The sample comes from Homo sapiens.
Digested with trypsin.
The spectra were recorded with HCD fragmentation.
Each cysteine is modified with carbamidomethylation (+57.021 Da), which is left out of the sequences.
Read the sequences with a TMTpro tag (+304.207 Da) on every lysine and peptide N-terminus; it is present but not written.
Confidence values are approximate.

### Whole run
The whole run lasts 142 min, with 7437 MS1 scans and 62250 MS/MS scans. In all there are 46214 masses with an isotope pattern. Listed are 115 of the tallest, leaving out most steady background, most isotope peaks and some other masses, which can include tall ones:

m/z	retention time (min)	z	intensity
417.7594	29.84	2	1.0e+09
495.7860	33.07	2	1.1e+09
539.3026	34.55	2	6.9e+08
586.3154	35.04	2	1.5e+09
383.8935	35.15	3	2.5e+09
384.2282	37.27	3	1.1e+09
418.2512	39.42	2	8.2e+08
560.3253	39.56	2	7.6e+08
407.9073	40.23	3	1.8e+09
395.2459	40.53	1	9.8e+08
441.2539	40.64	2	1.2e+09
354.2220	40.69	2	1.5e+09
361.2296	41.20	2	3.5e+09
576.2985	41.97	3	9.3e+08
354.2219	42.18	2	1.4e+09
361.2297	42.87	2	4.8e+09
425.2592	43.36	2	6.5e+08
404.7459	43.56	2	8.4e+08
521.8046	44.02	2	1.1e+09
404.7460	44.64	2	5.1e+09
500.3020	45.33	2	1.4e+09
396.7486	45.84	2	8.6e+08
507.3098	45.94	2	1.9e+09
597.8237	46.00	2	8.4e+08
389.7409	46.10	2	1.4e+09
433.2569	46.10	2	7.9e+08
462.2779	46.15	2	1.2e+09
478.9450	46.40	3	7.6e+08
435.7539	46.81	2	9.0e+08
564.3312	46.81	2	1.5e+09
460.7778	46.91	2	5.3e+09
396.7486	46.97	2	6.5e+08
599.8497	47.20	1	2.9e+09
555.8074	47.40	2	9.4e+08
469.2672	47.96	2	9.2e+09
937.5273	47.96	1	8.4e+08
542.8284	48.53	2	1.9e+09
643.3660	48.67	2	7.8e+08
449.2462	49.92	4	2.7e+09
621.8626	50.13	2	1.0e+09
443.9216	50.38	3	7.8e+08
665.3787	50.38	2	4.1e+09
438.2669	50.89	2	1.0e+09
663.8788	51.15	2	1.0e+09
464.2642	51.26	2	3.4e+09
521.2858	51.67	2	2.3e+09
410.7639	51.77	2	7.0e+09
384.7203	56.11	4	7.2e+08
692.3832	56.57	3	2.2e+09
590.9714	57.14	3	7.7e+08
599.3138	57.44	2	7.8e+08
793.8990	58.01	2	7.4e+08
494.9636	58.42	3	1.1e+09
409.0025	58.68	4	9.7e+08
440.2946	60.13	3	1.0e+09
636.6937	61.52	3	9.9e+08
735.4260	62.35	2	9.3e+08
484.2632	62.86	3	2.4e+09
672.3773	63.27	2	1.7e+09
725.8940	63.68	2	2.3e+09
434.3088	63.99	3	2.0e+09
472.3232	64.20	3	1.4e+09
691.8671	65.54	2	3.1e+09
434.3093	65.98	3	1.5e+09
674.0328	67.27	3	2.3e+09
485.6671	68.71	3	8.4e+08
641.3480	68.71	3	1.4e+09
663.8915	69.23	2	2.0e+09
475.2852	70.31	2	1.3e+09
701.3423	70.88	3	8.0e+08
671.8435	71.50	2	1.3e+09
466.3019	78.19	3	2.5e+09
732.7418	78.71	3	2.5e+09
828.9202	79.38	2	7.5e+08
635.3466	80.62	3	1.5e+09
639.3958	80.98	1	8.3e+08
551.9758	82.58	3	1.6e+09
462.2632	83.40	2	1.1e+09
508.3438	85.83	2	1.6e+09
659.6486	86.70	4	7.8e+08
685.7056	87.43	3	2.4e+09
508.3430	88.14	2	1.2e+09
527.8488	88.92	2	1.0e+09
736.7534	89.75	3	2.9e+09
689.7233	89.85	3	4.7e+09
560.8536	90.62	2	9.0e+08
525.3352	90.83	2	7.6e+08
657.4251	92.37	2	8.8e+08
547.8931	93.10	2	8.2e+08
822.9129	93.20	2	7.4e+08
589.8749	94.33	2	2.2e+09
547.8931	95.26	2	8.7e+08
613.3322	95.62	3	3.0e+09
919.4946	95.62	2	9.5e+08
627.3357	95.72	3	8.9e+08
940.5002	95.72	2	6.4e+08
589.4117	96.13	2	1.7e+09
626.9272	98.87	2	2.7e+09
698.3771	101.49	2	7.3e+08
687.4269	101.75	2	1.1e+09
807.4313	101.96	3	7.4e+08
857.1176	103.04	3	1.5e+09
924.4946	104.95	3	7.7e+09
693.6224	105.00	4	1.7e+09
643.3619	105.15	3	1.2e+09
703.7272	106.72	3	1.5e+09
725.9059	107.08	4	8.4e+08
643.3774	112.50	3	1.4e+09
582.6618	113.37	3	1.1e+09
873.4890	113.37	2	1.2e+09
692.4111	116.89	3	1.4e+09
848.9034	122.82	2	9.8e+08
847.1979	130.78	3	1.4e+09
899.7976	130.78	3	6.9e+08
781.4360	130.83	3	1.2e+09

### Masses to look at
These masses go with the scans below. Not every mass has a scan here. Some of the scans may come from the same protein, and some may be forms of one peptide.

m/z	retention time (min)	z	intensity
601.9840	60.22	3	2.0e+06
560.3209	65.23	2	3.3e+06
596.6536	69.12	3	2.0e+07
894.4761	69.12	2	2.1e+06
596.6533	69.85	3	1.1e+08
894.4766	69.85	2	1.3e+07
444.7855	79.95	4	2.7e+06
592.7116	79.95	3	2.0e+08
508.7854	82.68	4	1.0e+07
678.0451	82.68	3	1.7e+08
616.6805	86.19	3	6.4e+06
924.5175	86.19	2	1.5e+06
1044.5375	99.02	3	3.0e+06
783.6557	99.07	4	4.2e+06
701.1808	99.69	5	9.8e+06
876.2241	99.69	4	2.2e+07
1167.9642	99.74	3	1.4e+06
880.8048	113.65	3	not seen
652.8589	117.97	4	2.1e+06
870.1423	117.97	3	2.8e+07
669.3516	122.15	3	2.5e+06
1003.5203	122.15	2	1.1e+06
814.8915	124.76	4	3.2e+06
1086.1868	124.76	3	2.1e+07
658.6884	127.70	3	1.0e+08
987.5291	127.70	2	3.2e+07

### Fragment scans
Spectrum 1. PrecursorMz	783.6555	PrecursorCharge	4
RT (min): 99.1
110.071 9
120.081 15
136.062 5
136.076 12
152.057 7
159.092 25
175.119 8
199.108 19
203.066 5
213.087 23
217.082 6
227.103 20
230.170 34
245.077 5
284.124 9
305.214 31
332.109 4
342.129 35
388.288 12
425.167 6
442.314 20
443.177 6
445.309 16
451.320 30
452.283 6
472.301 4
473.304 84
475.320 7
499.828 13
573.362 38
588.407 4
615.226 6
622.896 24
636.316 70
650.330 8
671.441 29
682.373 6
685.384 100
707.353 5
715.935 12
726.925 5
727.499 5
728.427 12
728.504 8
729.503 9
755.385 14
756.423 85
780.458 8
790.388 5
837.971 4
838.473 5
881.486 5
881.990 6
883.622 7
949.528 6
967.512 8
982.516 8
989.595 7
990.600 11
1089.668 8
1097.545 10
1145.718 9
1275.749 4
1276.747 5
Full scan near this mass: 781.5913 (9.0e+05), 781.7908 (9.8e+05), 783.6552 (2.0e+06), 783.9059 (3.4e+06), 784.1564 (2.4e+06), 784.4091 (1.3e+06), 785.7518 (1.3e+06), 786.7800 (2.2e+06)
Marked peaks:
- y1 +K, 451.320
- y2 +K, 883.622
- y2(2+), 442.314
- y3(2+) +D, 499.828
- y4 +F, 1145.718
- y4(2+), 573.362
- y5(2+) +V, 622.896
- y6(2+) +W, 715.935
- y7(2+) +E, 780.458
- y8(2+) +D, 837.971
- y9(2+) +S, 881.486
- y11(2+) +GD, 967.512
- b2 +PA, 473.304
- b4 +PD, 685.384
- b5 +A, 756.423
- b7 +PE, 982.516
- b8 +D, 1097.545
- a2, 445.309
- a5, 728.427
- internal PE-CO, 199.108
- internal DS, 203.066
- internal PD, 213.087
- internal DT, 217.082
- internal PE, 227.103
- internal ED, 245.077
- internal APD, 284.124
- internal SDE, 332.109
- internal PED, 342.129
- internal PEDT, 443.177
- internal PEDTGD, 615.226
- F immonium, 120.081
- W immonium, 159.092
- tag ion, 305.214
- y8(2+)+i, 838.473
- y9(2+)+i, 881.990
Likeliest peptide: PAPDAPEDTGDSDEWVFDKK
P(correct): 0.99
Other candidates: -

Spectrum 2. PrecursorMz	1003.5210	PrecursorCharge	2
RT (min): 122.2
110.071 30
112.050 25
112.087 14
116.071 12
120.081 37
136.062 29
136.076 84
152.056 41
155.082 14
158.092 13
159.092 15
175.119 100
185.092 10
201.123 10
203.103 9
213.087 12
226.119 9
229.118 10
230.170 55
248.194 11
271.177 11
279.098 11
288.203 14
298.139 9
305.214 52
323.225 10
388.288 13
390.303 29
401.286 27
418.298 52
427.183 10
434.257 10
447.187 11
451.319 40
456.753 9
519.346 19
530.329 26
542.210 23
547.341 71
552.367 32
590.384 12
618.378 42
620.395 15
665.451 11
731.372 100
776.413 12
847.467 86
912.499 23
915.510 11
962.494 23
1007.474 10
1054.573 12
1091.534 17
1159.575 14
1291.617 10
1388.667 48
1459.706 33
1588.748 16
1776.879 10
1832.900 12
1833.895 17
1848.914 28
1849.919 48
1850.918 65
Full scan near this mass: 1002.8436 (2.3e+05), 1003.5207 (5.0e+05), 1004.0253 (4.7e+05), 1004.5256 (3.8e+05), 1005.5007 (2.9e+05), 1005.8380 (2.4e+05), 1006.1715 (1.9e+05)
Marked peaks:
- y1 +R, 175.119
- y2 +L, 288.203
- y3 +I, 401.286
- y4 +E, 530.329
- y6 +VW(+31.99), 847.467
- y7 +D, 962.494
- y8 +E, 1091.534
- y10 +AE, 1291.617
- y11 +P, 1388.667
- y12 +A, 1459.706
- y13 +E, 1588.748
- b1 +L, 418.298
- b2 +E, 547.341
- b3 +A, 618.378
- b6 +PAE, 915.510
- b8 +ED, 1159.575
- y1-NH3, 158.092
- y2-NH3, 271.177
- y5-NH3, 731.372
- a1, 390.303
- a2, 519.346
- a3, 590.384
- internal EAP, 298.139
- internal PAEE, 427.183
- internal VW(+31.99)E, 447.187
- internal PAEED, 542.210
- R-NH3 immonium, 112.087
- W immonium, 159.092
- tag ion, 305.214
Likeliest peptide: LEAPAEEDVW(+31.99)EILR
P(correct): 0.90
Other candidates: -

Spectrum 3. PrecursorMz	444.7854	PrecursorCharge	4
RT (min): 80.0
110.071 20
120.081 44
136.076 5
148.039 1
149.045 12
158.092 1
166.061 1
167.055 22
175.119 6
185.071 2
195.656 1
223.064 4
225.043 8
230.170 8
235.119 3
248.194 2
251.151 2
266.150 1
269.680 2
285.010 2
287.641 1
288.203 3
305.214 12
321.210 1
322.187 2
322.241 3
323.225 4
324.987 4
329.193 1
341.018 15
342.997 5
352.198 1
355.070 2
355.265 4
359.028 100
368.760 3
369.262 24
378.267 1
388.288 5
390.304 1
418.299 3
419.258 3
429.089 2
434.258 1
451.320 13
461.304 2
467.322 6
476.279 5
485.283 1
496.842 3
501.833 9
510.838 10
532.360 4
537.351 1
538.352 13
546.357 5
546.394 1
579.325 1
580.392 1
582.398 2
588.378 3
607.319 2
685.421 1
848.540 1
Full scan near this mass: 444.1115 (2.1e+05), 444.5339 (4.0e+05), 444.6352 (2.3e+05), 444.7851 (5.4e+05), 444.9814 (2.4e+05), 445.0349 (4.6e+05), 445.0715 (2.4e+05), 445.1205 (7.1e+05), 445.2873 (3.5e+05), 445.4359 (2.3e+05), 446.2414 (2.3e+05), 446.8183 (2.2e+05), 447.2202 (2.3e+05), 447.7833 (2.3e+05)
Marked peaks:
- y1 +K, 451.320
- y2 +S, 538.352
- y2(2+), 269.680
- y3 +F, 685.421
- b1(2+) +K, 369.262
- b3(2+) +PV, 467.322
- b4(2+) +S, 510.838
- b5(2+) +A, 546.357
- b4-H2O(2+), 501.833
- b5-H2O(2+), 537.351
- F immonium, 120.081
- tag ion, 305.214
Likeliest peptide: KPVSAFSK
P(correct): 0.99
Other candidates: -

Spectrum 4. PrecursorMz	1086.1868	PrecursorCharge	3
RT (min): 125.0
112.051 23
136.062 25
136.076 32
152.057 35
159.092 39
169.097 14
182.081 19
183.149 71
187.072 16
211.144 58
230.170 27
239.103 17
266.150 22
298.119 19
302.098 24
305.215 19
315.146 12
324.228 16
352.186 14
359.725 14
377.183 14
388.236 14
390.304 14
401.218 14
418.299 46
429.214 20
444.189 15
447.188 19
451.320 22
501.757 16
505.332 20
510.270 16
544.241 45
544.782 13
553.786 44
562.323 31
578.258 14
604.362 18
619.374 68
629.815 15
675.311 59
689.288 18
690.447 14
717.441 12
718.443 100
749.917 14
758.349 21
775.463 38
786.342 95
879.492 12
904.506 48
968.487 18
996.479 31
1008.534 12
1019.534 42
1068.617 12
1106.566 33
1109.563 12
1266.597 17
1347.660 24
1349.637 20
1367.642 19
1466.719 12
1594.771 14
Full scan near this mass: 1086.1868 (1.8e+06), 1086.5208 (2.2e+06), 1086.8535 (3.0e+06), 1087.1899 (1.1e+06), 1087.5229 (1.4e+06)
Marked peaks:
- y1 +Y, 182.081
- y2 +G, 239.103
- y3 +L, 352.186
- y5 +PI, 562.323
- y13, 1347.660
- b1 +I, 418.299
- b2 +S, 505.332
- b3 +N, 619.374
- b4 +V, 718.443
- b5 +G, 775.463
- b6 +E, 904.506
- b7 +D, 1019.534
- b8 +S, 1106.566
- b9 +C, 1266.597
- b10 +T, 1367.642
- b11 +V, 1466.719
- b12 +Q, 1594.771
- b10-H2O, 1349.637
- a1, 390.304
- a4, 690.447
- internal PPA, 266.150
- internal GED, 302.098
- internal PIL, 324.228
- internal PPAY, 429.214
- internal QWE, 444.189
- internal PAYD, 447.188
- internal PPAYD, 544.241
- Y immonium, 136.076
- W immonium, 159.092
- tag ion, 305.215
Likeliest peptide: ISNVGEDSCTVQWEPPAYDGGQPILGY
P(correct): 0.99
Other candidates: -

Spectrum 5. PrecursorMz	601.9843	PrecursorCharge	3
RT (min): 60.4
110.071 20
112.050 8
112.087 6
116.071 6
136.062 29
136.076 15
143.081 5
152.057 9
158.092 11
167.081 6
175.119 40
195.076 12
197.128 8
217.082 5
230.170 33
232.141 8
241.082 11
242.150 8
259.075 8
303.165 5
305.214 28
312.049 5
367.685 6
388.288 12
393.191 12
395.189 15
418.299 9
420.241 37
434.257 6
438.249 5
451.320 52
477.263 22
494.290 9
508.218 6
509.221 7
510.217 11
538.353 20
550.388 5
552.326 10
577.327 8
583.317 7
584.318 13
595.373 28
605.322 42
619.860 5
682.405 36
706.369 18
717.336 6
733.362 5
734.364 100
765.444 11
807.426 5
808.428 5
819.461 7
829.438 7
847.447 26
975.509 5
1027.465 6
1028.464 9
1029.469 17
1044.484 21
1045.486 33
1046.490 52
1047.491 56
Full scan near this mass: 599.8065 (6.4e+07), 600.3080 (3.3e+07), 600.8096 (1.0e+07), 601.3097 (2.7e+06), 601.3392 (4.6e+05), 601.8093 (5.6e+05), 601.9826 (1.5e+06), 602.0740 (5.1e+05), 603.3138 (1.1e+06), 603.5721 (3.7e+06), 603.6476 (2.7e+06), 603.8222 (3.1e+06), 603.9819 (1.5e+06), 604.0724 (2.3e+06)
Marked peaks:
- y1 +K, 451.320
- y2 +S, 538.353
- y3 +G, 595.373
- y4 +S, 682.405
- y5 +M(+15.99), 829.438
- b1 +N(+0.98), 420.241
- b2 +G, 477.263
- b3 +Q, 605.322
- b4 +E, 734.364
- b5 +I, 847.447
- b6 +Q, 975.509
- y5-CH4SO, 765.444
- b4-NH3, 717.336
- a3, 577.327
- a4, 706.369
- tag ion, 305.214
Likeliest peptide: N(+0.98)GQEIQM(+15.99)SGSK
P(correct): 0.99
Other candidates: -

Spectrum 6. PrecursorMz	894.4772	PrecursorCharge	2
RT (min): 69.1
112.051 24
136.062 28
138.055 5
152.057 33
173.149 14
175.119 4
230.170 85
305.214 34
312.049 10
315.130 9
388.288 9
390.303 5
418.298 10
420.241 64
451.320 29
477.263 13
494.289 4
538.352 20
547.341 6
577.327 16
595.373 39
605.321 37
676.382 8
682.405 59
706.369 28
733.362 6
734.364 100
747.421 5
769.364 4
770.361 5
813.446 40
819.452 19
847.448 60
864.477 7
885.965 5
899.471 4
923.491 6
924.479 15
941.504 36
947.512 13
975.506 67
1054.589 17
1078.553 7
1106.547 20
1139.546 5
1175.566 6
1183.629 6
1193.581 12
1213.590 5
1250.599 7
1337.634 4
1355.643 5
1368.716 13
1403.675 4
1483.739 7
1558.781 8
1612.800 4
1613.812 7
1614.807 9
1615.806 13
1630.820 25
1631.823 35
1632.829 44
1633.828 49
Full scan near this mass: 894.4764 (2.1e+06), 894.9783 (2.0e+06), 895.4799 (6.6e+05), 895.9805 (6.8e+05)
Relative to scan 5, the neutral mass is about 15.99 Da lighter. The peaks in common include scan 5's b3, b4, b5, b6, y1, y2, y3 and y4. Moved by the same mass: scan 5's y5 to 813.446.
Marked peaks:
- y1 +K, 451.320
- y2 +S, 538.352
- y3 +G, 595.373
- y4 +S, 682.405
- y5 +M, 813.446
- y6 +Q, 941.504
- y7 +I, 1054.589
- y8 +E, 1183.629
- y10 +GQ, 1368.716
- b1 +N(+0.98), 420.241
- b2 +G, 477.263
- b3 +Q, 605.321
- b4 +E, 734.364
- b5 +I, 847.448
- b6 +Q, 975.506
- b7 +M, 1106.547
- b8 +S, 1193.581
- b9 +G, 1250.599
- b10 +S, 1337.634
- y6-H2O, 923.491
- y6-NH3, 924.479
- b8-H2O, 1175.566
- a3, 577.327
- a4, 706.369
- a5, 819.452
- a6, 947.512
- a7, 1078.553
- p-NH3(2+), 885.965
- internal GQE, 315.130
- tag ion, 305.214
Likeliest peptide: N(+0.98)GQEIQMSGSK
P(correct): 0.99
Other candidates: -

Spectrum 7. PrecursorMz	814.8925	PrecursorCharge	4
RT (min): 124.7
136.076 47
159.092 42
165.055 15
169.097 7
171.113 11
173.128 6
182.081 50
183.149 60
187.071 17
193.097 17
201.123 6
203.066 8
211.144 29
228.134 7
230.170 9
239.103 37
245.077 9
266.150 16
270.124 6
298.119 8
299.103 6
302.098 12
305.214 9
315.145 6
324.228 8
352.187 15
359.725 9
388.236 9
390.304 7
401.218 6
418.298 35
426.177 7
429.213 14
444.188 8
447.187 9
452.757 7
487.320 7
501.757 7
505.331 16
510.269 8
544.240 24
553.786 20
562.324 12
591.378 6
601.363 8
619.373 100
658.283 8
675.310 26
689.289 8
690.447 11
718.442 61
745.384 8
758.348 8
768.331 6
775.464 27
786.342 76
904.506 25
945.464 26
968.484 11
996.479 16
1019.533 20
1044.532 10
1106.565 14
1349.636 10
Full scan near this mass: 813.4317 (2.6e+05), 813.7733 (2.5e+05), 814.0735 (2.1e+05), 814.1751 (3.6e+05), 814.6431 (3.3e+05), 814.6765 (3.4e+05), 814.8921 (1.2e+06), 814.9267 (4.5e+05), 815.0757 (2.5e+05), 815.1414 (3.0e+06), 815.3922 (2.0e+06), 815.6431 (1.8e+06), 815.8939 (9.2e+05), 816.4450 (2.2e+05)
Same neutral mass as scan 4, in a different charge state and at about the same time. The peaks in common include that scan's b5, b6, b7, b8, y1, y2, y3 and y5.
Marked peaks:
- y1 +Y, 182.081
- y2 +G, 239.103
- y3 +L, 352.187
- y5 +PI, 562.324
- b1 +I, 418.298
- b2 +S, 505.331
- b3 +N, 619.373
- b4 +V, 718.442
- b5 +G, 775.464
- b6 +E, 904.506
- b7 +D, 1019.533
- b8 +S, 1106.565
- b2-H2O, 487.320
- b3-H2O, 601.363
- b10-H2O, 1349.636
- a1, 390.304
- a3, 591.378
- a4, 690.447
- internal PA, 169.097
- internal LG, 171.113
- internal TV-CO, 173.128
- internal PI-CO, 183.149
- internal GE, 187.071
- internal TV, 201.123
- internal DS, 203.066
- internal PI, 211.144
- internal VQ, 228.134
- internal ED, 245.077
- internal PPA, 266.150
- internal GED, 302.098
- internal QW, 315.145
- internal PIL, 324.228
- internal QWE-H2O, 426.177
- internal PPAY, 429.213
- internal QWE, 444.188
- internal PAYD, 447.187
- internal PPAYD, 544.240
- Y immonium, 136.076
- W immonium, 159.092
- tag ion, 305.214
Likeliest peptide: ISNVGEDSCTVQWEPPAYDGGQPILGY
P(correct): 0.90
Other candidates: -

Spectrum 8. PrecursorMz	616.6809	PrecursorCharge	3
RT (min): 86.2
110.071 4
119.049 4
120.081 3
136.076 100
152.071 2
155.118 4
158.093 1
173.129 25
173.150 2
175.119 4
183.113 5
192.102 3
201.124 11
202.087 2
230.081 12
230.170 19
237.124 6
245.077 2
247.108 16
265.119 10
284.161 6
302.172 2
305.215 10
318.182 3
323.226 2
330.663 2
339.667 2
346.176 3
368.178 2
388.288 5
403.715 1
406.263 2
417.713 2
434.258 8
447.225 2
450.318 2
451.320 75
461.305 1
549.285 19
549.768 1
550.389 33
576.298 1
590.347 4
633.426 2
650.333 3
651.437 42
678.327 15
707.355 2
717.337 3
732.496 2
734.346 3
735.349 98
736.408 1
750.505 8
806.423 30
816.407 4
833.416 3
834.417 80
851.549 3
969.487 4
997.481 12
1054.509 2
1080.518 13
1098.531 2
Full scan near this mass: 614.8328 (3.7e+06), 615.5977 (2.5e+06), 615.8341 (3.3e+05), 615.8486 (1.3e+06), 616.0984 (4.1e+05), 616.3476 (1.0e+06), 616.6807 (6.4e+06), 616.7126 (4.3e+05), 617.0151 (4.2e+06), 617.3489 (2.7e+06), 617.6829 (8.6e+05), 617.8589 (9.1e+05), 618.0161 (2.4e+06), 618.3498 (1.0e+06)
Marked peaks:
- y1 +K, 451.320
- y2 +V, 550.389
- y3 +T, 651.437
- y4 +V, 750.505
- y5 +T, 851.549
- b1 +E, 434.258
- b2 +D, 549.285
- b3 +E, 678.327
- b4 +G, 735.349
- b5 +V, 834.417
- b6 +Y, 997.481
- b7 +T, 1098.531
- y3-H2O, 633.426
- y4-H2O, 732.496
- b4-H2O, 717.337
- b5-H2O, 816.407
- b7-H2O, 1080.518
- a1, 406.263
- a3, 650.333
- a4, 707.355
- a5, 806.423
- a6, 969.487
- internal TV-CO, 173.129
- internal TV-H2O, 183.113
- internal TV, 201.124
- internal YT-CO, 237.124
- internal DE, 245.077
- internal YT-H2O, 247.108
- internal YT, 265.119
- internal TVT-H2O, 284.161
- internal TVT, 302.172
- Y immonium, 136.076
- tag ion, 305.215
Likeliest peptide: EDEGVYTVTVK
P(correct): 0.99
Other candidates: -

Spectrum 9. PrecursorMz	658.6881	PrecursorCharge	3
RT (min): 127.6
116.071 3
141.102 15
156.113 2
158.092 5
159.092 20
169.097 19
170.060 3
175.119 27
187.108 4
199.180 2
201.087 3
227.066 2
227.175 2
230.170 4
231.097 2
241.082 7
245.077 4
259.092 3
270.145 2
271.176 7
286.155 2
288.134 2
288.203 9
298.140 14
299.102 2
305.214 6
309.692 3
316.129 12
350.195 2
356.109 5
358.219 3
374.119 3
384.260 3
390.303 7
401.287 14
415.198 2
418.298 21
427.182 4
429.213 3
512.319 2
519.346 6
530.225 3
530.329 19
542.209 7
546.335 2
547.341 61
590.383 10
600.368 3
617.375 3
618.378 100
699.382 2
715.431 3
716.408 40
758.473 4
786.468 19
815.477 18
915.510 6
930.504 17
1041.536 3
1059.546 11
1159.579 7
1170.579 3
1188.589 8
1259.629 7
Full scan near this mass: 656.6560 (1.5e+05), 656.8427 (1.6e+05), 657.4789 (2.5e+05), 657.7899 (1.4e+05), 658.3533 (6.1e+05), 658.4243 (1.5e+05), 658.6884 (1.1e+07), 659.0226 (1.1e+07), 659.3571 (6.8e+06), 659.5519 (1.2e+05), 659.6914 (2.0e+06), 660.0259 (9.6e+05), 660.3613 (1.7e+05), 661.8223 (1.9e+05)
Against scan 2, this peptide measures about 31.98 Da lighter. The peaks in common include that scan's b2, b3, b6, b8, y1, y2, y3 and y4. Moved by the same mass: scan 2's y6 to 815.477, y7 to 930.504, y8 to 1059.546, y10 to 1259.629.
Marked peaks:
- y1 +R, 175.119
- y2 +L, 288.203
- y3 +I, 401.287
- y4 +E, 530.329
- y5 +W, 716.408
- y6 +V, 815.477
- y7 +D, 930.504
- y8 +E, 1059.546
- y9 +E, 1188.589
- y10 +A, 1259.629
- b1 +L, 418.298
- b2 +E, 547.341
- b3 +A, 618.378
- b4 +P, 715.431
- b5 +A, 786.468
- b6 +E, 915.510
- b8 +ED, 1159.579
- y1-NH3, 158.092
- y2-NH3, 271.176
- y3-NH3, 384.260
- y4-H2O, 512.319
- y5-NH3, 699.382
- y5-NH3(2+), 350.195
- y8-H2O, 1041.536
- y9-H2O, 1170.579
- b3-H2O, 600.368
- a1, 390.303
- a2, 519.346
- a3, 590.383
- a5, 758.473
- internal AP-CO, 141.102
- internal AP, 169.097
- internal IL-CO, 199.180
- internal EA, 201.087
- internal ED-H2O, 227.066
- internal IL, 227.175
- internal EE-CO, 231.097
- internal EE-H2O, 241.082
- internal ED, 245.077
- internal EE, 259.092
- internal VW, 286.155
- internal WE-CO, 288.134
- internal EAP, 298.140
- internal WE, 316.129
- internal EED-H2O, 356.109
- internal EED, 374.119
- internal VWE, 415.198
- internal PAEE, 427.182
- internal WEI, 429.213
- internal EDVW, 530.225
- internal PAEED, 542.209
- W immonium, 159.092
- tag ion, 305.214
Likeliest peptide: LEAPAEEDVWEILR
P(correct): 0.99
Other candidates: -

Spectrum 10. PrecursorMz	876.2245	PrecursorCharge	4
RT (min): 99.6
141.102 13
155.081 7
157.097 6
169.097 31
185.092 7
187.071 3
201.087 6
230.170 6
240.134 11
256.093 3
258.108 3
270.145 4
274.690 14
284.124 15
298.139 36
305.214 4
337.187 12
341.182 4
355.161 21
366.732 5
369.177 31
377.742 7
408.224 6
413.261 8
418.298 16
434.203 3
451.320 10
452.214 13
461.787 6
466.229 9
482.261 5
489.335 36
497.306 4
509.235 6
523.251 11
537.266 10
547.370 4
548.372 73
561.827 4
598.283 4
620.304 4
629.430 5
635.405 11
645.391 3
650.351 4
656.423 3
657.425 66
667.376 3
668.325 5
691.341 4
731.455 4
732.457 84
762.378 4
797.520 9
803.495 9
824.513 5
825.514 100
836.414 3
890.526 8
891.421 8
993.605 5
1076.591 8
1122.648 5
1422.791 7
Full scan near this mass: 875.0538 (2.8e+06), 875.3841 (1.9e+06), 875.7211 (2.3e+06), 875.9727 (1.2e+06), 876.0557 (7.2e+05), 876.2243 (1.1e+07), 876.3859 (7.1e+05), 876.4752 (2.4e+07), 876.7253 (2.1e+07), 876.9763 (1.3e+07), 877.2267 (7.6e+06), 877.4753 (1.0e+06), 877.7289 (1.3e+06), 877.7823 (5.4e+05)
Marked peaks:
- y1 +K, 451.320
- y2 +P, 548.372
- y2(2+), 274.690
- y3 +S, 635.405
- y4 +P, 732.457
- y4(2+), 366.732
- y5 +A, 803.495
- y6 +S, 890.526
- y8 +GE, 1076.591
- b1 +L, 418.298
- b2 +A, 489.335
- b4 +PA, 657.425
- b6 +PA, 825.514
- b8 +PA, 993.605
- b9 +E, 1122.648
- b13, 1422.791
- a4, 629.430
- a6, 797.520
- internal AP-CO, 141.102
- internal PG, 155.081
- internal PS-CO, 157.097
- internal AP, 169.097
- internal PS, 185.092
- internal GE, 187.071
- internal AE, 201.087
- internal APA, 240.134
- internal GEA, 258.108
- internal PGE, 284.124
- internal PAE, 298.139
- internal APAP, 337.187
- internal APGE, 355.161
- internal APAE, 369.177
- internal PAPAA, 408.224
- internal PGEAP, 452.214
- internal PAPAE, 466.229
- internal PAAEL, 482.261
- internal PGEAPA, 523.251
- internal PAPAEA, 537.266
- tag ion, 305.214
Likeliest peptide: LAPAPAPAEATGAPGEAPAPAAELGESAPSPK
P(correct): 0.90
Other candidates: -

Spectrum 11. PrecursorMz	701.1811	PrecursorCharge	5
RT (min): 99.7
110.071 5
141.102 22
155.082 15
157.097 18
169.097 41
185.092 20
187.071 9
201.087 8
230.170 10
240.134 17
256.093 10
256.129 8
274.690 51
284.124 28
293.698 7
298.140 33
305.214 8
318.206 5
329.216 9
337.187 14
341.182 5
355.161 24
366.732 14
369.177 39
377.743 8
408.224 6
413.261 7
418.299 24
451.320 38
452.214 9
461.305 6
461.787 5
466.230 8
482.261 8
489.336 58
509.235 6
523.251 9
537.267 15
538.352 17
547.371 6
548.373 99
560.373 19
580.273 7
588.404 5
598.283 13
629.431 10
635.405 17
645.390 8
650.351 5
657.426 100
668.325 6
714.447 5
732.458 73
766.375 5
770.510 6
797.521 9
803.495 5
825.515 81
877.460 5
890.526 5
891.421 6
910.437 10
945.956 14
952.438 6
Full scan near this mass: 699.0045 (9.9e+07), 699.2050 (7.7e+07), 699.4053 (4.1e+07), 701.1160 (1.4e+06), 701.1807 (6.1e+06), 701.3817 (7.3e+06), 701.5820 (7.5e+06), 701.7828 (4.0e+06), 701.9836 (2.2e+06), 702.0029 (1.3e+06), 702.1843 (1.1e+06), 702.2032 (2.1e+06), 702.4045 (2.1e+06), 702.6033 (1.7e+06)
The same neutral mass as scan 10, in a different charge state and at about the same time. Shared peaks include that scan's y1, y2, y2(2+), y3, y4, y4(2+), y5 and y6.
Marked peaks:
- y1 +K, 451.320
- y2 +P, 548.373
- y2(2+), 274.690
- y3 +S, 635.405
- y3(2+), 318.206
- y4 +P, 732.458
- y4(2+), 366.732
- y5 +A, 803.495
- y6 +S, 890.526
- b1 +L, 418.299
- b2 +A, 489.336
- b4 +PA, 657.426
- b6 +PA, 825.515
- y4-H2O, 714.447
- a4, 629.431
- a6, 797.521
- internal AP-CO, 141.102
- internal PG, 155.082
- internal PS-CO, 157.097
- internal AP, 169.097
- internal PS, 185.092
- internal GE, 187.071
- internal AE, 201.087
- internal APA, 240.134
- internal SAP, 256.129
- internal PGE, 284.124
- internal PAE, 298.140
- internal APAP, 337.187
- internal APGE, 355.161
- internal APAE, 369.177
- internal PAPAA, 408.224
- internal PGEAP, 452.214
- internal PAPAE, 466.230
- internal PAAEL, 482.261
- internal PGEAPA, 523.251
- internal PAPAEA, 537.267
- tag ion, 305.214
Likeliest peptide: LAPAPAPAEATGAPGEAPAPAAELGESAPSPK
P(correct): 0.90
Other candidates: -

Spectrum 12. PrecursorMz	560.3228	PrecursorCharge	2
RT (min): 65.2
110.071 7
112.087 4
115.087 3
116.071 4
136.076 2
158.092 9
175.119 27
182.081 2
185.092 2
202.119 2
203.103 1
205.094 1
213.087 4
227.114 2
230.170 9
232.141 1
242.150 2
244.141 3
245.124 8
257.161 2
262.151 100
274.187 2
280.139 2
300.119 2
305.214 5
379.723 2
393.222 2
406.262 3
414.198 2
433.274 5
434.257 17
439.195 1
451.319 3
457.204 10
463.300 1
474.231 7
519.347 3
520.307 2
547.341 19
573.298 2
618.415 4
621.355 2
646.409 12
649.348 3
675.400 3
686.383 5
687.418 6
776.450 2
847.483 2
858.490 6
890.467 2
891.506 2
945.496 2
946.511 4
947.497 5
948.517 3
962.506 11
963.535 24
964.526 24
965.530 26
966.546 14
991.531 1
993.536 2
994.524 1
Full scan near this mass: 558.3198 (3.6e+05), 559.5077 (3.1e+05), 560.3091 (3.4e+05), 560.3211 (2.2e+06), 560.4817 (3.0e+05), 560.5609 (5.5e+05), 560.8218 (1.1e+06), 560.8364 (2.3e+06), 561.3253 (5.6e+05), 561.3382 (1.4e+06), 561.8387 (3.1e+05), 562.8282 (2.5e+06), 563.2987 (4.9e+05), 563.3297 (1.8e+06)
Marked peaks:
- y1 +R, 175.119
- y2 +S, 262.151
- y4 +PD, 474.231
- y5 +V, 573.298
- y6 +L, 686.383
- b1 +E, 434.257
- b2 +L, 547.341
- b3 +V, 646.409
- b5 +PD, 858.490
- y1-NH3, 158.092
- y2-H2O, 244.141
- y2-NH3, 245.124
- y4-NH3, 457.204
- a1, 406.262
- a2, 519.347
- a3, 618.415
- internal PD-CO, 185.092
- internal PD, 213.087
- internal PDS, 300.119
- R-NH3 immonium, 112.087
- tag ion, 305.214
Likeliest peptide: ELVPDSR
P(correct): 0.90
Other candidates: -

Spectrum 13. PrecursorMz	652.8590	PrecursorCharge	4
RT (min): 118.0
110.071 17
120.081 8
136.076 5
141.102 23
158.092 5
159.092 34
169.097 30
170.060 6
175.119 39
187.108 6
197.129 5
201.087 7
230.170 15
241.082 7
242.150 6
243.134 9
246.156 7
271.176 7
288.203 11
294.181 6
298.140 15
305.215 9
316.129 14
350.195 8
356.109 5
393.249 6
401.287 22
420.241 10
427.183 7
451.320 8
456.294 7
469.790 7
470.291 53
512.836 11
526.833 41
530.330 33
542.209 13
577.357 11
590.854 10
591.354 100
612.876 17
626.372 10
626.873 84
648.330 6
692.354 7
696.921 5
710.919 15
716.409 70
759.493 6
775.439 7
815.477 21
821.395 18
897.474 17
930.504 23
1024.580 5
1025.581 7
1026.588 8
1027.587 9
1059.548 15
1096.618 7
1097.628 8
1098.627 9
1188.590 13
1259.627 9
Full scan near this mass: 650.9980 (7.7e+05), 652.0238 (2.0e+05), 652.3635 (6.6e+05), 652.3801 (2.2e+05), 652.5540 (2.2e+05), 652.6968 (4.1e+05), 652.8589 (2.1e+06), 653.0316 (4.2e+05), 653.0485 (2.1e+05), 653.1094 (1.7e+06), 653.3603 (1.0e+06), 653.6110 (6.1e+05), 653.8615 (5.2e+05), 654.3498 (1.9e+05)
Relative to scan 9, the neutral mass is about 634.36 Da heavier. Shared peaks include scan 9's y3, y4, y5, y6, y7, y8, y9 and y10.
Marked peaks:
- y1 +R, 175.119
- y2 +L, 288.203
- y3 +I, 401.287
- y4 +E, 530.330
- y5 +W, 716.409
- y6 +V, 815.477
- y7 +D, 930.504
- y8 +E, 1059.548
- y9 +E, 1188.590
- y10 +A, 1259.627
- b1 +D, 420.241
- b3(2+) +SK, 470.291
- b4(2+) +L, 526.833
- b5(2+) +E, 591.354
- b6(2+) +A, 626.873
- b8(2+) +PA, 710.919
- b9(2+) +E, 775.439
- b11(2+) +ED, 897.474
- y1-NH3, 158.092
- y2-NH3, 271.176
- y5-NH3(2+), 350.195
- internal AP-CO, 141.102
- internal AP, 169.097
- internal EA, 201.087
- internal LE, 243.134
- internal EAP, 298.140
- internal WE, 316.129
- internal PAEE, 427.183
- internal PAEED, 542.209
- W immonium, 159.092
- tag ion, 305.215
Likeliest peptide: DSKLEAPAEEDVWEILR
P(correct): 0.99
Other candidates: -

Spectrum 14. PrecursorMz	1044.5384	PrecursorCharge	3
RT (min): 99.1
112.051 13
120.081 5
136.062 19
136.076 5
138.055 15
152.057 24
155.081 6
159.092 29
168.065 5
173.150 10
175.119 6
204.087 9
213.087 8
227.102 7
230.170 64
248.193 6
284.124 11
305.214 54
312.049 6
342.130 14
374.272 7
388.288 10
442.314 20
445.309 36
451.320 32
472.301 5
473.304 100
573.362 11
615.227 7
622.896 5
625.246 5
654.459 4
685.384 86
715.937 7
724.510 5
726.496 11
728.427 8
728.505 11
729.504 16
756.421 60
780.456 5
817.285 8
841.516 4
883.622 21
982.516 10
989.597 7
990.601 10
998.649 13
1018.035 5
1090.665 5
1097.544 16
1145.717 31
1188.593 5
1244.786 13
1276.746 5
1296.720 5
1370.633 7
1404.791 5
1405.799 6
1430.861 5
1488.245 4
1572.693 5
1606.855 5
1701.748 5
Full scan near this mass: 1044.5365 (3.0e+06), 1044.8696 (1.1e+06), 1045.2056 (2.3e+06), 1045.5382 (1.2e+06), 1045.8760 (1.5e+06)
The same neutral mass as scan 1, at another charge and at about the same time. Shared peaks include that scan's y1, y2, y2(2+), y4, y4(2+), y5(2+), y6(2+) and y7(2+).
Marked peaks:
- y1 +K, 451.320
- y2 +K, 883.622
- y2(2+), 442.314
- y3 +D, 998.649
- y4 +F, 1145.717
- y4(2+), 573.362
- y5 +V, 1244.786
- y5(2+), 622.896
- y6 +W, 1430.861
- y6(2+), 715.937
- y7(2+) +E, 780.456
- y12(2+), 1018.035
- y15(2+) +PED, 1188.593
- b2 +PA, 473.304
- b4 +PD, 685.384
- b5 +A, 756.421
- b7 +PE, 982.516
- b8 +D, 1097.544
- b11 +TGD, 1370.633
- b13 +SD, 1572.693
- b14 +E, 1701.748
- a1, 374.272
- a2, 445.309
- a5, 728.427
- internal PD, 213.087
- internal PE, 227.102
- internal APD, 284.124
- internal PED, 342.130
- internal PEDTGD, 615.227
- internal PDAPED, 625.246
- F immonium, 120.081
- W immonium, 159.092
- tag ion, 305.214
Likeliest peptide: PAPDAPEDTGDSDEWVFDKK
P(correct): 0.99
Other candidates: -

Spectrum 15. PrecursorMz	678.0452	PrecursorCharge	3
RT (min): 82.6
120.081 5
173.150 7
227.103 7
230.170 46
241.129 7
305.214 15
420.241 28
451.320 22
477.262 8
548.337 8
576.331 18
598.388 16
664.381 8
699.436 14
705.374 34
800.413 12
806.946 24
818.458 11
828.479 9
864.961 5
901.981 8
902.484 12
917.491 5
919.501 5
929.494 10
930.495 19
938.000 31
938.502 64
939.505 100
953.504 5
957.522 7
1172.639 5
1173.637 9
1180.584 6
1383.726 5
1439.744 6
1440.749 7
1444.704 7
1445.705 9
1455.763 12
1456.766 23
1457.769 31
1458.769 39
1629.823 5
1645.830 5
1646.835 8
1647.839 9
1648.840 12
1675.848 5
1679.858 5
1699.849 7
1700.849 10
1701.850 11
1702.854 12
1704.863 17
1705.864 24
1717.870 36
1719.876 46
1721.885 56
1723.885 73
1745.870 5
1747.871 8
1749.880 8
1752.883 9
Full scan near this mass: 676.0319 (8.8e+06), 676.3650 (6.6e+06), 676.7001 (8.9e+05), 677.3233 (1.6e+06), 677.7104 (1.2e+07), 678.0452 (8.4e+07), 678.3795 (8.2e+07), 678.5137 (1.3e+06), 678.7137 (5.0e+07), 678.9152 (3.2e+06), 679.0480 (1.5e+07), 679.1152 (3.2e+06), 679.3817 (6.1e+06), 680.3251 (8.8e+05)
Marked peaks:
- y1 +K, 451.320
- y2 +F, 598.388
- y3 +T, 699.436
- y4 +E, 828.479
- y5 +E, 957.522
- y8(2+) +LTR, 664.381
- y11(2+) +GVE, 806.946
- b1 +D, 420.241
- b2 +G, 477.262
- b3 +V, 576.331
- b4 +E, 705.374
- b5 +L, 818.458
- b6 +T, 919.501
- y5-H2O, 939.505
- a3, 548.337
- F immonium, 120.081
- tag ion, 305.214
Likeliest peptide: DGVELTREETFK
P(correct): 0.99
Other candidates: -

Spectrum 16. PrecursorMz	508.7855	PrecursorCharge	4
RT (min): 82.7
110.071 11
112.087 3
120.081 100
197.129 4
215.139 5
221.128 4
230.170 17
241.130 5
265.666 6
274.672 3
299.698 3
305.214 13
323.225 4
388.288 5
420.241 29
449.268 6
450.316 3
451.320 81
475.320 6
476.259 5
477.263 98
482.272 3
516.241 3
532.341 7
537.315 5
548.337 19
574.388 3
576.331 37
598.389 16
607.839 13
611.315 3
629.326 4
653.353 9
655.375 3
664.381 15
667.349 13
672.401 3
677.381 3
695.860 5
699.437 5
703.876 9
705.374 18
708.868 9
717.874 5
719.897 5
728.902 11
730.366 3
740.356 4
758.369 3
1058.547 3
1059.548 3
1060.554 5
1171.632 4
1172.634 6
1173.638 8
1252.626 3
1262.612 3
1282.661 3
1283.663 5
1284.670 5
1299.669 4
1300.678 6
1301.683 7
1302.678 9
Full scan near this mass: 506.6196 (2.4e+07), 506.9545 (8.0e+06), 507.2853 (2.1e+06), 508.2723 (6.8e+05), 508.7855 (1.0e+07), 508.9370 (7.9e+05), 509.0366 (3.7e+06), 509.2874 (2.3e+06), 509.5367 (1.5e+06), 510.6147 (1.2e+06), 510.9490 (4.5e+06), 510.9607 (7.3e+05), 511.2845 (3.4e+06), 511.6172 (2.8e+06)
The same neutral mass as scan 15, at another charge and at about the same time. Recurring here: scan 15's b1, b2, b3, b4, y1, y2, y3 and y8(2+).
Marked peaks:
- y1 +K, 451.320
- y2 +F, 598.389
- y2(2+), 299.698
- y3 +T, 699.437
- y7(2+), 607.839
- y8(2+) +L, 664.381
- y9(2+) +E, 728.902
- b1 +D, 420.241
- b2 +G, 477.263
- b3 +V, 576.331
- b4 +E, 705.374
- b9(2+), 667.349
- b10(2+) +T, 717.874
- y8-H2O(2+), 655.375
- y9-H2O(2+), 719.897
- b10-H2O(2+), 708.868
- a2, 449.268
- a3, 548.337
- a4, 677.381
- internal LT-H2O, 197.129
- internal LT, 215.139
- internal TREE, 516.241
- R-NH3 immonium, 112.087
- F immonium, 120.081
- tag ion, 305.214
Likeliest peptide: DGVELTREETFK
P(correct): 0.99
Other candidates: -

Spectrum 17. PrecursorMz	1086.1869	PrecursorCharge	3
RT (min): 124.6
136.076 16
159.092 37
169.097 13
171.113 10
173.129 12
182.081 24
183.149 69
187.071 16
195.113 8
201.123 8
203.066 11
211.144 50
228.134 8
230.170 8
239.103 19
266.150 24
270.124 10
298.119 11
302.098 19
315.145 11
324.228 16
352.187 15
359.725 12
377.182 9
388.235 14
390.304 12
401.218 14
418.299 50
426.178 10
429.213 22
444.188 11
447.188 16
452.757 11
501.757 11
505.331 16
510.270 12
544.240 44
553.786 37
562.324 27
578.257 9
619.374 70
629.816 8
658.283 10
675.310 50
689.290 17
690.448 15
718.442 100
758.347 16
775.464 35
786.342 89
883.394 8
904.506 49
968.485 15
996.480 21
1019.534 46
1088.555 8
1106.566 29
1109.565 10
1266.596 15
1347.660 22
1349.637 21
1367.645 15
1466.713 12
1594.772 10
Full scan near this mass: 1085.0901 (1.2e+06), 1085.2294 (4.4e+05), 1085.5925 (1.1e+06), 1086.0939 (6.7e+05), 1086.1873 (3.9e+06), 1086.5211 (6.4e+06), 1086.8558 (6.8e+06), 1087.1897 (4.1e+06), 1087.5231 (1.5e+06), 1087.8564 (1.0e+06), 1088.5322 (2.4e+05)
Same precursor as scan 4 and at about the same time. The peaks in common include that scan's b10, b11, b12, y1, y2, y3, y5 and y13.
Marked peaks:
- y1 +Y, 182.081
- y2 +G, 239.103
- y3 +L, 352.187
- y5 +PI, 562.324
- y13, 1347.660
- b1 +I, 418.299
- b2 +S, 505.331
- b3 +N, 619.374
- b4 +V, 718.442
- b5 +G, 775.464
- b6 +E, 904.506
- b7 +D, 1019.534
- b8 +S, 1106.566
- b9 +C, 1266.596
- b10 +T, 1367.645
- b11 +V, 1466.713
- b12 +Q, 1594.772
- b8-H2O, 1088.555
- b10-H2O, 1349.637
- a1, 390.304
- a4, 690.448
- internal PA, 169.097
- internal LG, 171.113
- internal TV-CO, 173.129
- internal PI-CO, 183.149
- internal GE, 187.071
- internal PP, 195.113
- internal TV, 201.123
- internal DS, 203.066
- internal PI, 211.144
- internal VQ, 228.134
- internal PPA, 266.150
- internal GED, 302.098
- internal QW, 315.145
- internal PIL, 324.228
- internal QWE-H2O, 426.178
- internal PPAY, 429.213
- internal QWE, 444.188
- internal PAYD, 447.188
- internal PPAYD, 544.240
- Y immonium, 136.076
- W immonium, 159.092
Likeliest peptide: ISNVGEDSCTVQWEPPAYDGGQPILGY
P(correct): 0.99
Other candidates: -

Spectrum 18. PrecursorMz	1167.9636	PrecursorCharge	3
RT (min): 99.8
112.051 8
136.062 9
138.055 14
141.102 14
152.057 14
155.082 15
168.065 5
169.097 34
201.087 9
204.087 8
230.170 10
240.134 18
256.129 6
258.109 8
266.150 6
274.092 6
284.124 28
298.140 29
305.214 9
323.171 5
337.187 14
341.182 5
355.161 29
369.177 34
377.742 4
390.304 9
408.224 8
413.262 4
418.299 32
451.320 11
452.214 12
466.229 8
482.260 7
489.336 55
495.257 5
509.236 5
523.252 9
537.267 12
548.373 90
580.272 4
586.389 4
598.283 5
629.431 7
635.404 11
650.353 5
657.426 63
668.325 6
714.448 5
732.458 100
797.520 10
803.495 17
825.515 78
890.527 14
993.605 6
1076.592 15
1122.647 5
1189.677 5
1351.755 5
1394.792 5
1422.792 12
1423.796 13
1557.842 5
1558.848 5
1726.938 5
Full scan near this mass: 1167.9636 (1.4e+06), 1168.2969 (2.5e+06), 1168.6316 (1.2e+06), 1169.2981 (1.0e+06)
The same neutral mass as scan 10, at another charge and at about the same time. The peaks in common include scan 10's b13, y1, y2, y3, y4, y5, y6 and y8.
Marked peaks:
- y1 +K, 451.320
- y2 +P, 548.373
- y3 +S, 635.404
- y4 +P, 732.458
- y5 +A, 803.495
- y6 +S, 890.527
- y8 +GE, 1076.592
- y9 +L, 1189.677
- y13, 1557.842
- b1 +L, 418.299
- b2 +A, 489.336
- b3 +P, 586.389
- b4 +A, 657.426
- b6 +PA, 825.515
- b8 +PA, 993.605
- b9 +E, 1122.647
- b12 +ATG, 1351.755
- b13 +A, 1422.792
- y4-H2O, 714.448
- b15-H2O, 1558.848
- a1, 390.304
- a4, 629.431
- a6, 797.520
- a13, 1394.792
- internal AP-CO, 141.102
- internal PG, 155.082
- internal AP, 169.097
- internal AE, 201.087
- internal APA, 240.134
- internal SAP, 256.129
- internal GEA, 258.109
- internal PAP, 266.150
- internal PGE, 284.124
- internal PAE, 298.140
- internal APAP, 337.187
- internal APGE, 355.161
- internal APAE, 369.177
- internal PAPAA, 408.224
- internal PGEAP, 452.214
- internal PAPAE, 466.229
- internal PAAEL, 482.260
- internal PGEAPA, 523.252
- internal PAPAEA, 537.267
- tag ion, 305.214
- b13+i, 1423.796
Likeliest peptide: LAPAPAPAEATGAPGEAPAPAAELGESAPSPK
P(correct): 0.99
Other candidates: -

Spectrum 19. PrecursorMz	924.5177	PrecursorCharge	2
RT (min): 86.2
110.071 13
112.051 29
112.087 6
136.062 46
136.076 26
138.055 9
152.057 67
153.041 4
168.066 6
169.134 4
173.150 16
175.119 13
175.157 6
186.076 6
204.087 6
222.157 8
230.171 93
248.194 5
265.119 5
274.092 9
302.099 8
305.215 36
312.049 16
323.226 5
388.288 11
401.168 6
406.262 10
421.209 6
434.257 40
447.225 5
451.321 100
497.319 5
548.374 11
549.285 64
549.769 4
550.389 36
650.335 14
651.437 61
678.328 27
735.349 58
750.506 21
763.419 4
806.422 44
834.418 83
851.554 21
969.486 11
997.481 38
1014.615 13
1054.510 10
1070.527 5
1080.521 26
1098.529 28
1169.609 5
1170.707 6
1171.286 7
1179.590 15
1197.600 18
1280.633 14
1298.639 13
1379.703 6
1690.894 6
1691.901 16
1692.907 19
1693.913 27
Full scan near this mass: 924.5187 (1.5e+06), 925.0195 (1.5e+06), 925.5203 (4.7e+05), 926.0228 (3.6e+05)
Same neutral mass as scan 8, in a different charge state and at about the same time. Recurring here: scan 8's b5, b6, b7, y1, y2, y3, y4 and y5.
Marked peaks:
- y1 +K, 451.321
- y2 +V, 550.389
- y3 +T, 651.437
- y4 +V, 750.506
- y5 +T, 851.554
- y6 +Y, 1014.615
- y8 +GV, 1170.707
- b1 +E, 434.257
- b2 +D, 549.285
- b3 +E, 678.328
- b4 +G, 735.349
- b5 +V, 834.418
- b6 +Y, 997.481
- b7 +T, 1098.529
- b8 +V, 1197.600
- b9 +T, 1298.639
- b7-H2O, 1080.521
- b8-H2O, 1179.590
- b9-H2O, 1280.633
- b10-H2O, 1379.703
- a1, 406.262
- a3, 650.335
- a5, 806.422
- a6, 969.486
- a7, 1070.527
- a8, 1169.609
- internal YT, 265.119
- internal DEG, 302.099
- internal DEGV, 401.168
- internal GVYT, 421.209
- Y immonium, 136.076
- tag ion, 305.215
Likeliest peptide: EDEGVYTVTVK
P(correct): 0.99
Other candidates: -

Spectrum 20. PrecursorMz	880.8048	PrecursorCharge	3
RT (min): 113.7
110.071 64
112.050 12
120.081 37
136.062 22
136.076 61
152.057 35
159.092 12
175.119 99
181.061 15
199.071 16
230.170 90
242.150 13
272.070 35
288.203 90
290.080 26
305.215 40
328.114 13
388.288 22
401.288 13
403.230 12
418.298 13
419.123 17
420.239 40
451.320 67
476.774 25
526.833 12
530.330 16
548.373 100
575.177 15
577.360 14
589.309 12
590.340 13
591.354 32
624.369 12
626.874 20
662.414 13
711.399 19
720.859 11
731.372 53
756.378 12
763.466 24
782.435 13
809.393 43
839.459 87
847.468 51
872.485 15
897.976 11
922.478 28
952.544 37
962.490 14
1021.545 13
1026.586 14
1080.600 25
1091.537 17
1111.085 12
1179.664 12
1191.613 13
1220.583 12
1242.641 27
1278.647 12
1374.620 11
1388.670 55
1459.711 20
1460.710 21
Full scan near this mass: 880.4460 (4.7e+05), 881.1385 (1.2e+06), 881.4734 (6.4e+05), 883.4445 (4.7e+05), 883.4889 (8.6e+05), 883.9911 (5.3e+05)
Compared with scan 13, this peptide measures about 31.99 Da heavier. The peaks in common include scan 13's b1, b4(2+), b5(2+), b6(2+), y1, y2, y3 and y4. Moved by the same mass: that scan's y6 to 847.468, y7 to 962.490, y8 to 1091.537, y9 to 1220.583.
Marked peaks:
- y1 +R, 175.119
- y2 +L, 288.203
- y3 +I, 401.288
- y4 +E, 530.330
- y6 +VW(+31.99), 847.468
- y7 +D, 962.490
- y8 +E, 1091.537
- y9 +E, 1220.583
- y11 +PA, 1388.670
- y12 +A, 1459.711
- y16(2+), 1111.085
- b1 +D, 420.239
- b4(2+) +SKL, 526.833
- b5(2+) +E, 591.354
- b6(2+) +A, 626.874
- y5-NH3, 731.372
- W immonium, 159.092
- tag ion, 305.215
- y12+i, 1460.710
Likeliest peptide: DSKLEAPAEEDVW(+31.99)EILR
P(correct): 0.90
Other candidates: -

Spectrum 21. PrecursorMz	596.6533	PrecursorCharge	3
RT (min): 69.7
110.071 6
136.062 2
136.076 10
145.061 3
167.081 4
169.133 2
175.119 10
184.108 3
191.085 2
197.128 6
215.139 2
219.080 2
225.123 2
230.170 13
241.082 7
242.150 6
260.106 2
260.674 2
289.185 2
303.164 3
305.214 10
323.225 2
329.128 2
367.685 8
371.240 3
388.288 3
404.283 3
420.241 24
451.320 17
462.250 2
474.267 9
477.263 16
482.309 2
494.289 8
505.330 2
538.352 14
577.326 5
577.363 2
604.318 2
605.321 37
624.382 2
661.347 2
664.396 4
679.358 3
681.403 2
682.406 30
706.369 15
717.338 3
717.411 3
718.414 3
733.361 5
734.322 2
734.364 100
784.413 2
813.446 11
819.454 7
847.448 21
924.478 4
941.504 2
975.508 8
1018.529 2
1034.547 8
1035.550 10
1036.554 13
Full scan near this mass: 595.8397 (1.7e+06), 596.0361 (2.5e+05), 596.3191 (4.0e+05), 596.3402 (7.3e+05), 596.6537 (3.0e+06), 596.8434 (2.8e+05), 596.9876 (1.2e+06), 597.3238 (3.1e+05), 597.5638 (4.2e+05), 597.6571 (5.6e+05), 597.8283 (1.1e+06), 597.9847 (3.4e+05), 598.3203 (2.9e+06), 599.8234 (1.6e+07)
Same neutral mass as scan 6, at another charge. Shared peaks include scan 6's b4, b5, b6, y1, y2, y4, y5 and y6.
Marked peaks:
- y1 +K, 451.320
- y2 +S, 538.352
- y4 +SG, 682.406
- y5 +M, 813.446
- y6 +Q, 941.504
- b1 +N(+0.98), 420.241
- b2 +G, 477.263
- b3 +Q, 605.321
- b4 +E, 734.364
- b5 +I, 847.448
- b6 +Q, 975.508
- y2-H2O(2+), 260.674
- y3-H2O, 577.363
- y3-H2O(2+), 289.185
- y4-H2O, 664.396
- y6-NH3, 924.478
- y6-H2O(2+), 462.250
- b4-NH3, 717.338
- a3, 577.326
- a4, 706.369
- a5, 819.454
- internal SG, 145.061
- internal MS-CO, 191.085
- internal MS, 219.080
- internal IQ, 242.150
- internal QM, 260.106
- tag ion, 305.214
Likeliest peptide: N(+0.98)GQEIQMSGSK
P(correct): 0.99
Other candidates: -

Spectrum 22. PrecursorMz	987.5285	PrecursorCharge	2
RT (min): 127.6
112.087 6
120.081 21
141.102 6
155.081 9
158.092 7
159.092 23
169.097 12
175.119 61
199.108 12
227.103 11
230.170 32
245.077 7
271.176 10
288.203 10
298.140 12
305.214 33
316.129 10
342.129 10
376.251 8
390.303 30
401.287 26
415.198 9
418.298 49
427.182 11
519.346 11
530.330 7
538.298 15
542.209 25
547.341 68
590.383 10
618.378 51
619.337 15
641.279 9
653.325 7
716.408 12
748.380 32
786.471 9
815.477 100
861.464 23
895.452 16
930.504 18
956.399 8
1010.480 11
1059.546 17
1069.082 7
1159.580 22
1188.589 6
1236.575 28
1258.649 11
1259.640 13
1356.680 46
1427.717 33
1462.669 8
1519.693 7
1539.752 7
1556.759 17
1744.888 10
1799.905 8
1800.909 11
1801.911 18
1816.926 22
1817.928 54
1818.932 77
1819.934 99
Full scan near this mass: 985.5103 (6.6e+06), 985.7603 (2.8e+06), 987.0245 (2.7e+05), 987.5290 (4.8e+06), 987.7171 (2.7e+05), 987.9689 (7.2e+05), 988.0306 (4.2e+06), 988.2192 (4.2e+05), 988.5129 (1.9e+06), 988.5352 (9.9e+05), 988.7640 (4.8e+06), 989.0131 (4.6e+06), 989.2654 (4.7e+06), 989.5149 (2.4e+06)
The same neutral mass as scan 9, at another charge and at about the same time. The peaks in common include that scan's y2, y3, y4, y5, y6, y7, y8 and y9.
Marked peaks:
- y1 +R, 175.119
- y2 +L, 288.203
- y3 +I, 401.287
- y4 +E, 530.330
- y5 +W, 716.408
- y6 +V, 815.477
- y7 +D, 930.504
- y8 +E, 1059.546
- y9 +E, 1188.589
- y11 +PA, 1356.680
- y12 +A, 1427.717
- y13 +E, 1556.759
- b1 +L, 418.298
- b2 +E, 547.341
- b3 +A, 618.378
- b5 +PA, 786.471
- b8 +EED, 1159.580
- b9 +V, 1258.649
- y1-NH3, 158.092
- y2-NH3, 271.176
- a1, 390.303
- a2, 519.346
- a3, 590.383
- internal AP-CO, 141.102
- internal AP, 169.097
- internal ED, 245.077
- internal EAP, 298.140
- internal WE, 316.129
- internal VWE, 415.198
- internal PAEE, 427.182
- internal PAEED, 542.209
- internal PAEEDV, 641.279
- R-NH3 immonium, 112.087
- W immonium, 159.092
- tag ion, 305.214
Likeliest peptide: LEAPAEEDVWEILR
P(correct): 0.99
Other candidates: -

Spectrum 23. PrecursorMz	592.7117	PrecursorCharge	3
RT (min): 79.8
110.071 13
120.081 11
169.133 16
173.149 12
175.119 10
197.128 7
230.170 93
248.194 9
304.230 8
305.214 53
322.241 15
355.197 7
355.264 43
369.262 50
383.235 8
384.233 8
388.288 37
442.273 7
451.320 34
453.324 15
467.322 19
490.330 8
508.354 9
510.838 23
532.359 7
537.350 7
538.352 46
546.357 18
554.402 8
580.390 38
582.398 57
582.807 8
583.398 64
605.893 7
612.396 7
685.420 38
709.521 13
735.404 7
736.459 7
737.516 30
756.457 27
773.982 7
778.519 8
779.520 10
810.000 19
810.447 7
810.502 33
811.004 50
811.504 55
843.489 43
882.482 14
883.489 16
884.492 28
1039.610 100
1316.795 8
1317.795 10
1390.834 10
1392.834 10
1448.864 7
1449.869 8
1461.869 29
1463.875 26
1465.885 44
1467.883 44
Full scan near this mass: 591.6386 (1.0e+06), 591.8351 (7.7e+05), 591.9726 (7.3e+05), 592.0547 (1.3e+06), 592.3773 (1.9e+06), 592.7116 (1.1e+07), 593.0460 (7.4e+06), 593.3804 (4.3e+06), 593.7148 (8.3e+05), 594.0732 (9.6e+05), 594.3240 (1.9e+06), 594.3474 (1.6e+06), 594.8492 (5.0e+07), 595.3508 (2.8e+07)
Same neutral mass as scan 3, at another charge and at about the same time. Shared peaks include that scan's b1(2+), b3(2+), b4(2+), b5(2+), y1, y2 and y3.
Marked peaks:
- y1 +K, 451.320
- y2 +S, 538.352
- y3 +F, 685.420
- y4 +A, 756.457
- y5 +S, 843.489
- y7 +PV, 1039.610
- b1 +K, 737.516
- b1(2+), 369.262
- b3(2+) +PV, 467.322
- b4(2+) +S, 510.838
- b5(2+) +A, 546.357
- b5-H2O(2+), 537.350
- a1, 709.521
- internal PVSA, 355.197
- F immonium, 120.081
- tag ion, 305.214
Likeliest peptide: KPVSAFSK
P(correct): 0.99
Other candidates: -

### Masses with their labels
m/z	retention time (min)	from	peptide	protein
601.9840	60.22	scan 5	N(+0.98)GQEIQM(+15.99)SGSK	MYBPC3
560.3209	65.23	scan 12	ELVPDSR	MYBPC3
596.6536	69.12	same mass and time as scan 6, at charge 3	N(+0.98)GQEIQMSGSK	MYBPC3
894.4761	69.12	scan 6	N(+0.98)GQEIQMSGSK	MYBPC3
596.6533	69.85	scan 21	N(+0.98)GQEIQMSGSK	MYBPC3
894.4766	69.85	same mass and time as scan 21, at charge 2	N(+0.98)GQEIQMSGSK	MYBPC3
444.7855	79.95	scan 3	KPVSAFSK	MYBPC3
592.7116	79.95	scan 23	KPVSAFSK	MYBPC3
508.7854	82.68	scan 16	DGVELTREETFK	MYBPC3
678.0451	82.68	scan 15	DGVELTREETFK	MYBPC3
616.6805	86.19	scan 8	EDEGVYTVTVK	MYBPC3
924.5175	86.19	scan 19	EDEGVYTVTVK	MYBPC3
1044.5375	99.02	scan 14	PAPDAPEDTGDSDEWVFDKK	MYBPC3
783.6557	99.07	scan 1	PAPDAPEDTGDSDEWVFDKK	MYBPC3
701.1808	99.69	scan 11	LAPAPAPAEATGAPGEAPAPAAELGESAPSPK	MYBPC3
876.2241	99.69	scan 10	LAPAPAPAEATGAPGEAPAPAAELGESAPSPK	MYBPC3
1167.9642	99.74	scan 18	LAPAPAPAEATGAPGEAPAPAAELGESAPSPK	MYBPC3
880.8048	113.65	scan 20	DSKLEAPAEEDVW(+31.99)EILR	MYBPC3
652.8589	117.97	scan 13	DSKLEAPAEEDVWEILR	MYBPC3
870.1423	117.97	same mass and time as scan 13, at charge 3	DSKLEAPAEEDVWEILR	MYBPC3
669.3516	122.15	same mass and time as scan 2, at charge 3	LEAPAEEDVW(+31.99)EILR	MYBPC3
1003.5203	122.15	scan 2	LEAPAEEDVW(+31.99)EILR	MYBPC3
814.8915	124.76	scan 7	ISNVGEDSCTVQWEPPAYDGGQPILGY	MYBPC3
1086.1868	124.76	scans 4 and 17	ISNVGEDSCTVQWEPPAYDGGQPILGY	MYBPC3
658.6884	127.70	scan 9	LEAPAEEDVWEILR	MYBPC3
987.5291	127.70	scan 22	LEAPAEEDVWEILR	MYBPC3

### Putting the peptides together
- Scans 1, 2, 3, 4, 5, 6, 7, 8, 9, 10, 11, 12, 13, 14, 15, 16, 17, 18, 19, 20, 21, 22 and 23: 10 peptides of Myosin-binding protein C, cardiac-type (MYBPC3, Q14896). These scans cover residues 7-14, 104-135, 310-326, 399-409, 489-500, 583-589, 697-716, 744-754 and 780-806 of its 1274 residues.